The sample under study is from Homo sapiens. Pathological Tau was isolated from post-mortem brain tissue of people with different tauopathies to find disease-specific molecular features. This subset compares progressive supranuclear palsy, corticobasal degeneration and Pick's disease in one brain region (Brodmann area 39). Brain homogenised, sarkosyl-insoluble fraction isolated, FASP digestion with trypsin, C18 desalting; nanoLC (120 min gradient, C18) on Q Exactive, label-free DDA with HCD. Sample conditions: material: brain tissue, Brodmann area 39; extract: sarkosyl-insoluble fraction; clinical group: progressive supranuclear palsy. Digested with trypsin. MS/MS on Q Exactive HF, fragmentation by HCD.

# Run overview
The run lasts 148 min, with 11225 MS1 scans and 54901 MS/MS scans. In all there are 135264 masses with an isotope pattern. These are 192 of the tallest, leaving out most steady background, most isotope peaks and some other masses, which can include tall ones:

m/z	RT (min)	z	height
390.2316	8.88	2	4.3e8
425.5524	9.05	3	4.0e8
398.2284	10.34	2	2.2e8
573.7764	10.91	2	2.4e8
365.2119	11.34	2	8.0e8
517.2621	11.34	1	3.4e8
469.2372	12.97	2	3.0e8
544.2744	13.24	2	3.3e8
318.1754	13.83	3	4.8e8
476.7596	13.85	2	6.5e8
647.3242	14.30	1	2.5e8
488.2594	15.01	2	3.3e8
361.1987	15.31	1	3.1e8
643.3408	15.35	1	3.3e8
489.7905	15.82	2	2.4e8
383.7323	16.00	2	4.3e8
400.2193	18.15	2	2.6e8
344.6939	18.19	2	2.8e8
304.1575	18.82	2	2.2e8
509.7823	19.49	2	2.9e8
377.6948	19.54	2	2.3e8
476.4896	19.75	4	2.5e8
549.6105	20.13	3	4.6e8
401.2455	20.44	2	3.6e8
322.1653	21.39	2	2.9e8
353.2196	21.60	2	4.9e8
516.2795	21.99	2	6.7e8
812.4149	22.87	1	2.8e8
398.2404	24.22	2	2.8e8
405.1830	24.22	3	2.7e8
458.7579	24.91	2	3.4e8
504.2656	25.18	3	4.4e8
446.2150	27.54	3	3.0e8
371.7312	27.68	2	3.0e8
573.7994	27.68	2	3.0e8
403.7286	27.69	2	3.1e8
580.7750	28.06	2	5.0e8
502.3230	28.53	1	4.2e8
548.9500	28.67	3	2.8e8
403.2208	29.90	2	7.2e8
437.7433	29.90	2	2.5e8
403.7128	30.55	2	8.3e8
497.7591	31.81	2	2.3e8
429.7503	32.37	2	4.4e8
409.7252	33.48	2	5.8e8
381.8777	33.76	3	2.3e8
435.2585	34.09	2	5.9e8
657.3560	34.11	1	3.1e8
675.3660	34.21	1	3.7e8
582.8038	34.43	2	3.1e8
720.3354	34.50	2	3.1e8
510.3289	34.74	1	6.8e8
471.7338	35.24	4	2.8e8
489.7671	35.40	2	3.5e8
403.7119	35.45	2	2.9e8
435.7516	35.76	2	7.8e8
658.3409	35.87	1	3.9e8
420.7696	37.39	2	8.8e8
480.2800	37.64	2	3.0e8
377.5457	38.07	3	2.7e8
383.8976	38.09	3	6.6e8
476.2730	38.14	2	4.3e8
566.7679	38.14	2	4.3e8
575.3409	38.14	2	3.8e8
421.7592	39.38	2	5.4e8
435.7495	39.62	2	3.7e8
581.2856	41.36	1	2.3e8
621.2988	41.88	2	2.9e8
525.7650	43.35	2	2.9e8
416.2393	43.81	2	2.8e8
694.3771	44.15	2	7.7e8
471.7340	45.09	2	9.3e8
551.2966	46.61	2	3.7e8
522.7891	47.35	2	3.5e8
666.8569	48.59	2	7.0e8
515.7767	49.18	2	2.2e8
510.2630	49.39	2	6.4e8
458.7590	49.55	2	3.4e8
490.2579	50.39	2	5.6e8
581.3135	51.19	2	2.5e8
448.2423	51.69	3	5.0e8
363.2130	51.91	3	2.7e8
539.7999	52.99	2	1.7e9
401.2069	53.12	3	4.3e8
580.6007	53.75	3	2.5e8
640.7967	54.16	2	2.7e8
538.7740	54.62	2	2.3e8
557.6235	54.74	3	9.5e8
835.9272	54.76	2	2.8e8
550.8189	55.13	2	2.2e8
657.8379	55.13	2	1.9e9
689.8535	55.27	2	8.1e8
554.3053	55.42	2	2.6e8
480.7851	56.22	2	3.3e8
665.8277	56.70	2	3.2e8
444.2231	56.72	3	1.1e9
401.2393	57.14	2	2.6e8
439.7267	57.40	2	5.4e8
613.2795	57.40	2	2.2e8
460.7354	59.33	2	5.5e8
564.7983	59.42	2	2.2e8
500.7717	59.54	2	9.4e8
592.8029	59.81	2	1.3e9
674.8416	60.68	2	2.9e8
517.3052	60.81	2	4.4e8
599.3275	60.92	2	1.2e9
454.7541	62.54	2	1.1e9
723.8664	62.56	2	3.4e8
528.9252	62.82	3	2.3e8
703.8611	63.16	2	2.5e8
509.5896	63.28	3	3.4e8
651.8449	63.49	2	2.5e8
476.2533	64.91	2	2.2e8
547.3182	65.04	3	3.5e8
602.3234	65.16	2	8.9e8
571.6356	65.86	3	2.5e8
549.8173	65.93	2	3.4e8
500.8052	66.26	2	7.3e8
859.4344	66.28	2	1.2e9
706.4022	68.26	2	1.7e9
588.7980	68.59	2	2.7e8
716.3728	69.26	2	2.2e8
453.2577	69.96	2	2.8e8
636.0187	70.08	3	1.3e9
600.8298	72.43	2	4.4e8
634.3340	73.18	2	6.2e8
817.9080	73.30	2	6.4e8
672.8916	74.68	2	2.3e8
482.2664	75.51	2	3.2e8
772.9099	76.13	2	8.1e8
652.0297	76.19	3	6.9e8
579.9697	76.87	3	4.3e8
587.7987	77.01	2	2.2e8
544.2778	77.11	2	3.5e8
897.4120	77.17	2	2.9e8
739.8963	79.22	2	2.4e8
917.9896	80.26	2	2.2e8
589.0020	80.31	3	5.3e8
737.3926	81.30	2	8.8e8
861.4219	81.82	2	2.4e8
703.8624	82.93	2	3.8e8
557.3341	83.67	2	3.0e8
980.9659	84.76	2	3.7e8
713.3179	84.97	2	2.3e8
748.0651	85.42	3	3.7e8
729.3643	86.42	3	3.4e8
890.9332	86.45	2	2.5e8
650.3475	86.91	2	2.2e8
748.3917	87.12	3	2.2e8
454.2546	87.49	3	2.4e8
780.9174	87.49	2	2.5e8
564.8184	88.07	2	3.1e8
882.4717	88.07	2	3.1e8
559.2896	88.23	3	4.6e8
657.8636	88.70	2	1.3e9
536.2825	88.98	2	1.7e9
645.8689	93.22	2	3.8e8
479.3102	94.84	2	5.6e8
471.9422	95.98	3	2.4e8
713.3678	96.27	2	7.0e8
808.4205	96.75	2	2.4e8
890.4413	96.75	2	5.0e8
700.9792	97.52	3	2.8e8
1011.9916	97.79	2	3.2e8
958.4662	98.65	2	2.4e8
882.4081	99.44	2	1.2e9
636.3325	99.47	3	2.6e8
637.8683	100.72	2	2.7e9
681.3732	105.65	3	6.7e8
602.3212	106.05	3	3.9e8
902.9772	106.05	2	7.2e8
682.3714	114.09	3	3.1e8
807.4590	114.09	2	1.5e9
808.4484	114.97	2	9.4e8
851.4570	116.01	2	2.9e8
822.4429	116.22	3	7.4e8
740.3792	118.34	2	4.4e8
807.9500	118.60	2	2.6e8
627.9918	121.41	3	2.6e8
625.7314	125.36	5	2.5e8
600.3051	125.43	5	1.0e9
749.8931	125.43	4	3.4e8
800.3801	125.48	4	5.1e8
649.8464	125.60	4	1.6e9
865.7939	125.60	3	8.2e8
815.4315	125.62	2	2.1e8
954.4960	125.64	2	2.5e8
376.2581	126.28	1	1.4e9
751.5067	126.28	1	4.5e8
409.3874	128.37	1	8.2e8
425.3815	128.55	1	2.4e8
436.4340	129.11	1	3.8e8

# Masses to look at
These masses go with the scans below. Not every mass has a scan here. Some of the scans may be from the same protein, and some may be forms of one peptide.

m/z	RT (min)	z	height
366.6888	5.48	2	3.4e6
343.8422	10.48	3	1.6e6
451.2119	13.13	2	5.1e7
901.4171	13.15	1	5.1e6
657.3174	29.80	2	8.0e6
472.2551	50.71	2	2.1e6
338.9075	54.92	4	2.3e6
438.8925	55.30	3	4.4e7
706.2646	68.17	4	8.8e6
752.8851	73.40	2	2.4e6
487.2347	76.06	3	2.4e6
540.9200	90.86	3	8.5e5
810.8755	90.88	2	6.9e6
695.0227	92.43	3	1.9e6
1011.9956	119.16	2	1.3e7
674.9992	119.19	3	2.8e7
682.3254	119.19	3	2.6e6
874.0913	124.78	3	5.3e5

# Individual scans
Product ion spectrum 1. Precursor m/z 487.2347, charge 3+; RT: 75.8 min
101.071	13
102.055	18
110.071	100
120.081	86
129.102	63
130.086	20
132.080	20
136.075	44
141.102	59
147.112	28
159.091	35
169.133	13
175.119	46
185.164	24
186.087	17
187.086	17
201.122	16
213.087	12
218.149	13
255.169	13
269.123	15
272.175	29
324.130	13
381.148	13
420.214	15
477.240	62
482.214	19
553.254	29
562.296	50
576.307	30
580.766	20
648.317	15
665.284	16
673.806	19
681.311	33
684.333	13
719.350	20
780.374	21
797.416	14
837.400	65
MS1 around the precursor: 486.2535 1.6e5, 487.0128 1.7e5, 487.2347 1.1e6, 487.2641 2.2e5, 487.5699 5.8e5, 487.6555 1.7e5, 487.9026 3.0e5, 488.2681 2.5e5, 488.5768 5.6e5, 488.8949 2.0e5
Annotation:
ion	m/z
y1	175.119
y4	482.214
y5	553.254
y6	681.311
y7	780.374
y8	837.400
y11++	580.766
y12++	673.806
a2	272.175
int. ADH	324.130
int. ADHG	381.148
immonium Q	101.071
immonium H	110.071
immonium F	120.081
immonium W	159.091
Top candidate: LWADHGVQACFGR
How sure: 99%

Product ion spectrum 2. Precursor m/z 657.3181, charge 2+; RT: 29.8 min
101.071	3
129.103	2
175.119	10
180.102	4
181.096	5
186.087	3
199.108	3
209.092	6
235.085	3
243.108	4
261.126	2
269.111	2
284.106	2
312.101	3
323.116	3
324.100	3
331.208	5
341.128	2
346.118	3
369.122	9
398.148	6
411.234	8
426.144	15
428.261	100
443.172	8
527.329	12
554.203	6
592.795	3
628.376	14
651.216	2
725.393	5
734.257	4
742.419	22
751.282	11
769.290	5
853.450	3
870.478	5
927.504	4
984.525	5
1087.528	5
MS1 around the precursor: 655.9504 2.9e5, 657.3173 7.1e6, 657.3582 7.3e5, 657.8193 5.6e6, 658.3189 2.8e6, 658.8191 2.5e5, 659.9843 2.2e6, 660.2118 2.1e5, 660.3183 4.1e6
Annotation:
ion	m/z
y1	175.119
y3	331.208
y4	428.261
y5	527.329
y6	628.376
y7	742.419
y8	870.478
y9	927.504
y10	984.525
y11	1087.528
y12++	592.795
y4-NH3	411.234
y7-NH3	725.393
y8-NH3	853.450
b2-H2O	209.092
b3-H2O	312.101
b4-H2O	369.122
b5-H2O	426.144
b6-H2O	554.203
b8-H2O	769.290
a2	199.108
int. GQ	186.087
int. QN	243.108
int. CGGQ	346.118
int. PCGGQ	443.172
immonium Q	101.071
Top candidate: EPCGGQNTVPGVR
How sure: 99%

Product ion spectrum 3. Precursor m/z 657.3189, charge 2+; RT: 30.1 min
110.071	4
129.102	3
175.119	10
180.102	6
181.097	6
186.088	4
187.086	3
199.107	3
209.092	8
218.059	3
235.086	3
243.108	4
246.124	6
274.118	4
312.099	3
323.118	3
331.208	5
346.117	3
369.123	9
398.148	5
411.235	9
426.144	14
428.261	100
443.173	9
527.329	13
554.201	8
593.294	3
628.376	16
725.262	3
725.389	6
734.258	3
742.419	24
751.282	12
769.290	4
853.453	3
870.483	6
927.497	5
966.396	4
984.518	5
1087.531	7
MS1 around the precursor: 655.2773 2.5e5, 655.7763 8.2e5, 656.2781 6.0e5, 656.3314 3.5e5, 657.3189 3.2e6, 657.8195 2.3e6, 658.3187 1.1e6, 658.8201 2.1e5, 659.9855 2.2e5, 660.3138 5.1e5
Same precursor as scan 2 and at about the same time. Shared peaks include that scan's y4, y5, y6, y7, y8, y9, y10 and y11.
Annotation:
ion	m/z
y1	175.119
y3	331.208
y4	428.261
y5	527.329
y6	628.376
y7	742.419
y8	870.483
y9	927.497
y10	984.518
y11	1087.531
y4-NH3	411.235
y7-NH3	725.389
y8-NH3	853.453
b2-H2O	209.092
b3-H2O	312.099
b4-H2O	369.123
b5-H2O	426.144
b6-H2O	554.201
b8-H2O	769.290
b10-NH3	966.396
a2	199.107
int. GQ	186.088
int. CGG	218.059
int. QN	243.108
int. CGGQ	346.117
int. PCGGQ	443.173
Top candidate: EPCGGQNTVPGVR
How sure: 99%

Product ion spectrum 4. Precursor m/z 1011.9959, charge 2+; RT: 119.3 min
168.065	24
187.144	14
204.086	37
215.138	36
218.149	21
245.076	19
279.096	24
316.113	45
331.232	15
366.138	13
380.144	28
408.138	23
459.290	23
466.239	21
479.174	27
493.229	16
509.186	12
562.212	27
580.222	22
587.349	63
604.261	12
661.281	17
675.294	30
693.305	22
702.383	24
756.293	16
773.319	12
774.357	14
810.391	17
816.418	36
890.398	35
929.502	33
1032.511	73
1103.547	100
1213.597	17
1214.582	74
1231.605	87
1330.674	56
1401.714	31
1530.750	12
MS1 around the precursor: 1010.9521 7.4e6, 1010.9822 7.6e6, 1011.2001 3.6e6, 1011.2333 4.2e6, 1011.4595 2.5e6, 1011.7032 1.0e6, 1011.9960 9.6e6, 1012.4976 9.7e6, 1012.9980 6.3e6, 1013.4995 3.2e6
Annotation:
ion	m/z
y2	218.149
y3	331.232
y4	459.290
y6	587.349
y8	816.418
y9	929.502
y10	1032.511
y11	1103.547
y12	1231.605
y13	1330.674
y14	1401.714
y15	1530.750
b2	215.138
b4	493.229
b6	693.305
y12-H2O	1213.597
y12-NH3	1214.582
b5-H2O	604.261
b6-H2O	675.294
b7-H2O	774.357
a2	187.144
int. DE	245.076
int. YD	279.096
int. DEA	316.113
int. TYD	380.144
int. YDE	408.138
int. YDEA	479.174
int. TYDE	509.186
Top candidate: LTYDEAVQACLNDGAQIAK
How sure: 99%

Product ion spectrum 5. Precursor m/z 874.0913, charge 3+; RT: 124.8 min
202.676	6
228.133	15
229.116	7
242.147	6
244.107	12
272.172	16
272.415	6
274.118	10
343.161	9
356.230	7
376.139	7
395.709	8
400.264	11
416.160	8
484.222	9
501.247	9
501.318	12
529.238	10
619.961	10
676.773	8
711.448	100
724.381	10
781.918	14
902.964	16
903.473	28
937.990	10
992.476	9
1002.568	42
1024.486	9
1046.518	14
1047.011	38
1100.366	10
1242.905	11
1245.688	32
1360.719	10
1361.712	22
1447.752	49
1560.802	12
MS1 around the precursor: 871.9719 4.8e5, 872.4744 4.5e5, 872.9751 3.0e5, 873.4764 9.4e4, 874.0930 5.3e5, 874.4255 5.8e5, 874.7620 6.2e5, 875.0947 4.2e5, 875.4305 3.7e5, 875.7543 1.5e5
Annotation:
ion	m/z
y2	272.172
y3	400.264
y4	501.318
y6	711.448
y6++	356.230
y8	1002.568
y11	1245.688
y12	1360.719
y13	1447.752
y13++	724.381
y17++	937.990
y19++	1046.518
b3	228.133
b4	343.161
b5	529.238
a5	501.247
int. LD	229.116
int. GW	244.107
Top candidate: GGLDWCNAGWLSDGSVQYPITKPR
How sure: 99%

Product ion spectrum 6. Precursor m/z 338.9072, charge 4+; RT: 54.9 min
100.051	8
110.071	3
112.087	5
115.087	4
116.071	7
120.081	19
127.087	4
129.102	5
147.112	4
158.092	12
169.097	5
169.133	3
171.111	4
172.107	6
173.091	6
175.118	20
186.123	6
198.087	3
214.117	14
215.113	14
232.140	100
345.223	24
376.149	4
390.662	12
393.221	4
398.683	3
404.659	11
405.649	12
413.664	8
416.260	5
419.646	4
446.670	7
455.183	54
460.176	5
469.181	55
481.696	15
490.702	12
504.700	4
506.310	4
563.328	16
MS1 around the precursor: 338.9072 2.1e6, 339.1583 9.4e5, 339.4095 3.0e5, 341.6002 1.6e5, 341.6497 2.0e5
Annotation:
ion	m/z
y1	175.118
y2	232.140
y3	345.223
y4	416.260
b2	214.117
y1-NH3	158.092
y2-NH3	215.113
a2	186.123
immonium R-NH3	112.087
Top candidate: VNVDEVGGEALGR + a calcium ion in place of two protons (+37.947 Da) (site open)
How sure: 40%

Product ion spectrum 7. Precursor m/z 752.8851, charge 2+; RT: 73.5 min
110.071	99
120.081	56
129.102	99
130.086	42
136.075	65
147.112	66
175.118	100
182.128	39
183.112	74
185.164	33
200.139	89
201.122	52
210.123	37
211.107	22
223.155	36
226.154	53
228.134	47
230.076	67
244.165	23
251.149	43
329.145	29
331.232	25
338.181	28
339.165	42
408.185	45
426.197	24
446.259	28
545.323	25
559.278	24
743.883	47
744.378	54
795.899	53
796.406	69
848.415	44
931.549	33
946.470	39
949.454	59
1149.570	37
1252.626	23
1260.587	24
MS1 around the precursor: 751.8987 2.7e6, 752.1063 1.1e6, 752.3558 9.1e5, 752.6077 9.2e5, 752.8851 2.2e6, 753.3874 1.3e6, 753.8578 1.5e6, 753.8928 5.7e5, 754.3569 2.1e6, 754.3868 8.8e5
Annotation:
ion	m/z
y1	147.112
y3	331.232
y4	446.259
y5	545.323
y7	848.415
y8	949.454
y10	1149.570
b2	228.134
y1-H2O	129.102
y1-NH3	130.086
y11-NH3	1260.587
b2-H2O	210.123
b2-NH3	211.107
b3-H2O	338.181
b3-NH3	339.165
b4-NH3	426.197
a2	200.139
prec-H2O++	743.883
prec-NH3++	744.378
Top candidate: QVQSLTC[Propionamide]EVDALK
How sure: 75%

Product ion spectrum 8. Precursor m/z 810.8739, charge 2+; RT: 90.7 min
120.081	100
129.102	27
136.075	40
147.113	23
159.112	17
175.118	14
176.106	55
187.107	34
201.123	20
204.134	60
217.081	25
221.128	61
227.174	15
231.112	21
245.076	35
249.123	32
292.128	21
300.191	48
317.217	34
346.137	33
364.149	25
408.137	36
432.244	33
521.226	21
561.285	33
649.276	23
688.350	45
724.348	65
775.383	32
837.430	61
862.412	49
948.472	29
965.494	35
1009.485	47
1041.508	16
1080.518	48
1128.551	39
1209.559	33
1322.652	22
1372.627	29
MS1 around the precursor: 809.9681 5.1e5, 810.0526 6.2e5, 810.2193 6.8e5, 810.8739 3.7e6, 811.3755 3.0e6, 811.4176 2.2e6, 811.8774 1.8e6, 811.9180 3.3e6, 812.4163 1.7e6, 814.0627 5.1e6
Annotation:
ion	m/z
y1	147.113
y2	204.134
y3	317.217
y4	432.244
y5	561.285
y6	724.348
y7	837.430
y8	965.494
y9	1128.551
y11	1372.627
b2	249.123
b3	364.149
y1-H2O	129.102
y2-NH3	187.107
y3-NH3	300.191
y8-NH3	948.472
b2-H2O	231.112
b3-H2O	346.137
a2	221.128
int. TD	217.081
int. DE	245.076
int. YQ	292.128
int. DEY	408.137
int. LYED	521.226
immonium F	120.081
immonium Y	136.075
Top candidate: FTDEYQLYEDIGK
How sure: 99%

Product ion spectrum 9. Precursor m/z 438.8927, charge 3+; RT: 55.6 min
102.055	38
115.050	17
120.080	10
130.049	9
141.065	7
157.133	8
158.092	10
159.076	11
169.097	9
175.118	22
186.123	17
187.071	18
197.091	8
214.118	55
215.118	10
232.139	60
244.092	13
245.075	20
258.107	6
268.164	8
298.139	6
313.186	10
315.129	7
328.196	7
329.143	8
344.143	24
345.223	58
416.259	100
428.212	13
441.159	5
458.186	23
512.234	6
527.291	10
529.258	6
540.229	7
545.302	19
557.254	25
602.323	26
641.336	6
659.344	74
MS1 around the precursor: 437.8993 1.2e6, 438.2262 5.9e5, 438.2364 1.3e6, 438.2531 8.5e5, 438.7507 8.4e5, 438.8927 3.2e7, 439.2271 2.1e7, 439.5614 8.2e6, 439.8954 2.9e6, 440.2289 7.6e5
Annotation:
ion	m/z
y1	175.118
y2	232.139
y3	345.223
y4	416.259
y5	545.302
y6	602.323
y7	659.344
b2	214.118
b3	313.186
b4	428.212
b5	557.254
y1-NH3	158.092
y3-NH3	328.196
y5-H2O	527.291
y7-H2O	641.336
b2-NH3	197.091
b5-NH3	540.229
a2	186.123
a5	529.258
int. GG	115.050
int. GE-CO	159.076
int. GE	187.071
int. GGE	244.092
int. DE	245.075
int. GEA	258.107
int. GGEA	315.129
int. NVD	329.143
int. VDE	344.143
int. NVDE	458.186
immonium E	102.055
Top candidate: VNVDEVGGEALGR
How sure: 99%

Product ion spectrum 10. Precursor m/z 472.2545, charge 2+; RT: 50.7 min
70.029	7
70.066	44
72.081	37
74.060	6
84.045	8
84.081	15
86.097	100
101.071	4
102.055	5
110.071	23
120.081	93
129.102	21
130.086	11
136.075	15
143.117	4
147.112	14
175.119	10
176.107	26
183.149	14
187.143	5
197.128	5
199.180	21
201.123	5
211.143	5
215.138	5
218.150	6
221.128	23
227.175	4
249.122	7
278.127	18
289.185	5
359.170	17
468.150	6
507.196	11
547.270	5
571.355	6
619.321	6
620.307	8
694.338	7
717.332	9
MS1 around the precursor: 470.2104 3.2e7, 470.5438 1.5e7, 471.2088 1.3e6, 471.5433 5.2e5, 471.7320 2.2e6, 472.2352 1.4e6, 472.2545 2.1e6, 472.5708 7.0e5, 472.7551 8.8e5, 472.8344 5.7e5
Annotation:
ion	m/z
y1	175.119
y2	278.127
y4	507.196
y6	717.332
y6++	359.170
b2	227.175
a2	199.180
immonium P	70.066
immonium L/I	86.097
Top candidate: LLPLNDCR
How sure: 95%

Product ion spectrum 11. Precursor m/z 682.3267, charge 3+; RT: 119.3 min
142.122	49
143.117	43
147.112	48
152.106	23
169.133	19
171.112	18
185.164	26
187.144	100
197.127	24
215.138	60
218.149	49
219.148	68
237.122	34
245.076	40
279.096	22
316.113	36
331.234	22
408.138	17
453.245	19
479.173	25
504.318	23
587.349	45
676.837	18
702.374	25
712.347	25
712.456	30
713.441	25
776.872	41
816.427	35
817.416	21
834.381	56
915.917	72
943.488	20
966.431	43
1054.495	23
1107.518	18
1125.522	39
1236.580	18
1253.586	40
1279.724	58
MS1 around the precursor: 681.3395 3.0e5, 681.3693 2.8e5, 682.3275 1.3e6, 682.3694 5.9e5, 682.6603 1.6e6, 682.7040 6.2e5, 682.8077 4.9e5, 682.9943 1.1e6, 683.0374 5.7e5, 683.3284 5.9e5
Annotation: no ion series assigned
Top candidate: no confident match

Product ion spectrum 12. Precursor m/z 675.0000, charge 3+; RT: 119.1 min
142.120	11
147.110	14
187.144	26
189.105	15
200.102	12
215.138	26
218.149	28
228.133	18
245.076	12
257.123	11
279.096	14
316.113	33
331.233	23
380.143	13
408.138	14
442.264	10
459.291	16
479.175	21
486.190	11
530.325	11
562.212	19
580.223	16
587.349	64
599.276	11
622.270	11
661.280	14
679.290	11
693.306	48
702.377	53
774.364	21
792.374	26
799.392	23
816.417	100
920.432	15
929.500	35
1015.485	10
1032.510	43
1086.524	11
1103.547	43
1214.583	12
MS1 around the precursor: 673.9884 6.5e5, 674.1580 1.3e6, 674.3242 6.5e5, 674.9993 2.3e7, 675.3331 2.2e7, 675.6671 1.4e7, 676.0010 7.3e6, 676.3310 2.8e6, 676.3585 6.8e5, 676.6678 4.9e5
The same neutral mass as scan 4, in a different charge state and at about the same time. Shared peaks include that scan's y2, y3, y4, y6, y8, y9, y10 and y11.
Annotation:
ion	m/z
y1	147.110
y2	218.149
y3	331.233
y4	459.291
y5	530.325
y6	587.349
y7	702.377
y8	816.417
y9	929.500
y10	1032.510
y11	1103.547
b2	215.138
b5	622.270
b6	693.306
b7	792.374
b8	920.432
y4-NH3	442.264
y8-NH3	799.392
y10-NH3	1015.485
y11-NH3	1086.524
y12-NH3	1214.583
b7-H2O	774.364
a2	187.144
int. QA	200.102
int. VQ	228.133
int. DE	245.076
int. GAQ	257.123
int. YD	279.096
int. DEA	316.113
int. TYD	380.143
int. YDE	408.138
int. YDEA	479.175
Top candidate: LTYDEAVQACLNDGAQIAK
How sure: 99%

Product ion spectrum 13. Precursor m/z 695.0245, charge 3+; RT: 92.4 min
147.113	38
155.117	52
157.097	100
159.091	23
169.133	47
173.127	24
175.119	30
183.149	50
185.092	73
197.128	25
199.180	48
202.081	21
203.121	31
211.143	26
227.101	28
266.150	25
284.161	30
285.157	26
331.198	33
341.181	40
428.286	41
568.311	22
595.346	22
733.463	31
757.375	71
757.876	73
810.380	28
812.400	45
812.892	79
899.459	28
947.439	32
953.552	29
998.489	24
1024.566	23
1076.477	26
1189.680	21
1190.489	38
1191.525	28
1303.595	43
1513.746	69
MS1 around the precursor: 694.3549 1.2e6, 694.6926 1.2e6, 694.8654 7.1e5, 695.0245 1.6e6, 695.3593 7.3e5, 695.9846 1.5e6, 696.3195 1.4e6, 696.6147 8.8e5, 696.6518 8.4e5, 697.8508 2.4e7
Annotation: no ion series assigned
Top candidate: unknown

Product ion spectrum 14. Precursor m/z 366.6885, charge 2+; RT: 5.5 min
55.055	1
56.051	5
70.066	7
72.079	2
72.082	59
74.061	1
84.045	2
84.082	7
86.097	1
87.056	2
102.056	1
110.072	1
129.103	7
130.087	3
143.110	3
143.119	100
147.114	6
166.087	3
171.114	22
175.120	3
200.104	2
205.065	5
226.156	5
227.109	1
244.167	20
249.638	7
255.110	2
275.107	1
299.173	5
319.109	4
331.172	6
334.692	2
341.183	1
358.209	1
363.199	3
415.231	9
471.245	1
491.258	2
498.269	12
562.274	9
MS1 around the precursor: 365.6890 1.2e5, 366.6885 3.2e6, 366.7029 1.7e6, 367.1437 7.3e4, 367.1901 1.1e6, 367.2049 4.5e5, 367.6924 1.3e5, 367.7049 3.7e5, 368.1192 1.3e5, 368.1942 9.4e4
Annotation:
ion	m/z
y1	147.114
y2	244.167
y3	358.209
y4	415.231
y6++	331.172
b2	171.114
y1-H2O	129.103
y1-NH3	130.087
y2-H2O	226.156
y3-NH3	341.183
y5-CH4SO	498.269
y6-CH4SO++	299.173
a2	143.119
prec-CH4SO++	334.692
int. M[Oxidation]G	205.065
int. M[Oxidation]GN	319.109
immonium P	70.066
immonium V	72.082
immonium K-NH3	84.082
immonium N	87.056
Top candidate: AVM[Oxidation]GNPK
How sure: 99%

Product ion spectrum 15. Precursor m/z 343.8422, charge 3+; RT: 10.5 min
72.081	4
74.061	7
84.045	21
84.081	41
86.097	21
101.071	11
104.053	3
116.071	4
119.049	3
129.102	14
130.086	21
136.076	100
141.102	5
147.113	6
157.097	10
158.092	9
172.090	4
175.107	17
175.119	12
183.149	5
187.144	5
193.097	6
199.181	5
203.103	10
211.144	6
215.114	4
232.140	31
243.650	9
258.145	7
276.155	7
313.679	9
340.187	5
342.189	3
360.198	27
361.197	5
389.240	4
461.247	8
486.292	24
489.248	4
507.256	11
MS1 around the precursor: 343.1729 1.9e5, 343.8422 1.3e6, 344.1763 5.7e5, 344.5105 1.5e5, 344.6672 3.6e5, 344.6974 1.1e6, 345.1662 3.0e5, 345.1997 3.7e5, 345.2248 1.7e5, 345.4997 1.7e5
Annotation:
ion	m/z
y1	175.119
y2	232.140
y3	360.198
b5	507.256
y1-NH3	158.092
y2-NH3	215.114
y3-H2O	342.189
y3-NH3++	172.090
b5-H2O	489.248
immonium T	74.061
immonium Q-NH3	84.045
immonium K-NH3	84.081
immonium Q	101.071
immonium Y	136.076
Top candidate: KTYGGYQGR
How sure: 99%

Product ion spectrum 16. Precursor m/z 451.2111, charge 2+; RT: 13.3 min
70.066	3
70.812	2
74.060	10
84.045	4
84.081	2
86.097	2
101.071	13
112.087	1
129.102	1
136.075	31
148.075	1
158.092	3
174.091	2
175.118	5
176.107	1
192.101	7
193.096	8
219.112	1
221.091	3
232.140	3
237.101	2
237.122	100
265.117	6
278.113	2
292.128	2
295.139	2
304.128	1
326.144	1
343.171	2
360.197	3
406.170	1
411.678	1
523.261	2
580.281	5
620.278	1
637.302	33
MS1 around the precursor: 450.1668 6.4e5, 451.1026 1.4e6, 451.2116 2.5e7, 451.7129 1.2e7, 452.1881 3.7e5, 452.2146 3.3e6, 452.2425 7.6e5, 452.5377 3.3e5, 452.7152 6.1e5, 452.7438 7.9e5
Against scan 15, the neutral mass is about 128.10 Da lighter. The peaks in common include scan 15's y1, y2 and y3.
Annotation:
ion	m/z
y1	175.118
y2	232.140
y3	360.197
y4	523.261
y5	580.281
y6	637.302
b2	265.117
y1-NH3	158.092
y3-NH3	343.171
y6-NH3	620.278
b3-H2O	304.128
a1	74.060
a2	237.122
int. YG-CO	193.096
int. YG	221.091
int. YGG	278.113
int. YQ	292.128
int. GGYQ	406.170
immonium Q-NH3	84.045
immonium Q	101.071
immonium R-NH3	112.087
immonium Y	136.075
Top candidate: TYGGYQGR
How sure: 99%

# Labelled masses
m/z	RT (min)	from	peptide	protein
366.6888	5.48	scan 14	AVM[Oxidation]GNPK	HBB (or a close relative)
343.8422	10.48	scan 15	KTYGGYQGR	HAPLN1
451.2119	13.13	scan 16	TYGGYQGR	HAPLN1
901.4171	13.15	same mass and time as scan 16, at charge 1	TYGGYQGR	HAPLN1
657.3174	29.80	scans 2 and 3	EPCGGQNTVPGVR	HAPLN1
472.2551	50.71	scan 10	LLPLNDCR	CFL2
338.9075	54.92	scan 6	VNVDEVGGEALGR, carrying a calcium ion in place of two protons (+37.947 Da) at an undetermined site (only a guess)	HBB (or a close relative), if the peptide is right
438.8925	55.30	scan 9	VNVDEVGGEALGR	HBB (or a close relative)
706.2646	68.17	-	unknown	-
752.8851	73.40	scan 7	QVQSLTC[Propionamide]EVDALK (uncertain)	VIM, if the peptide is right
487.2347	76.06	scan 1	LWADHGVQACFGR	GNAI2
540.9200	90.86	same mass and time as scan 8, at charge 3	FTDEYQLYEDIGK	CAMK2B
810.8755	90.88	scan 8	FTDEYQLYEDIGK	CAMK2B
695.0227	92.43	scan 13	unknown	-
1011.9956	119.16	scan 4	LTYDEAVQACLNDGAQIAK	HAPLN1
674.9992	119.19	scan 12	LTYDEAVQACLNDGAQIAK	HAPLN1
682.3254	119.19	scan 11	unknown	-
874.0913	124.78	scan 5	GGLDWCNAGWLSDGSVQYPITKPR	HAPLN1

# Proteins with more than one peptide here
- Scans 2, 3, 4, 5, 12, 15 and 16: 5 peptides of Hyaluronan and proteoglycan link protein 1 (HAPLN1, P10915). These scans cover residues 103-111, 200-236 and 270-288 of its 354 residues.
- Scans 9 and 14: 2 peptides of Hemoglobin subunit beta (HBB, P68871). These scans cover residues 19-31 and 54-60 of its 147 residues. 1 of the peptides could also come from a close relative. Scan 6 may belong here too.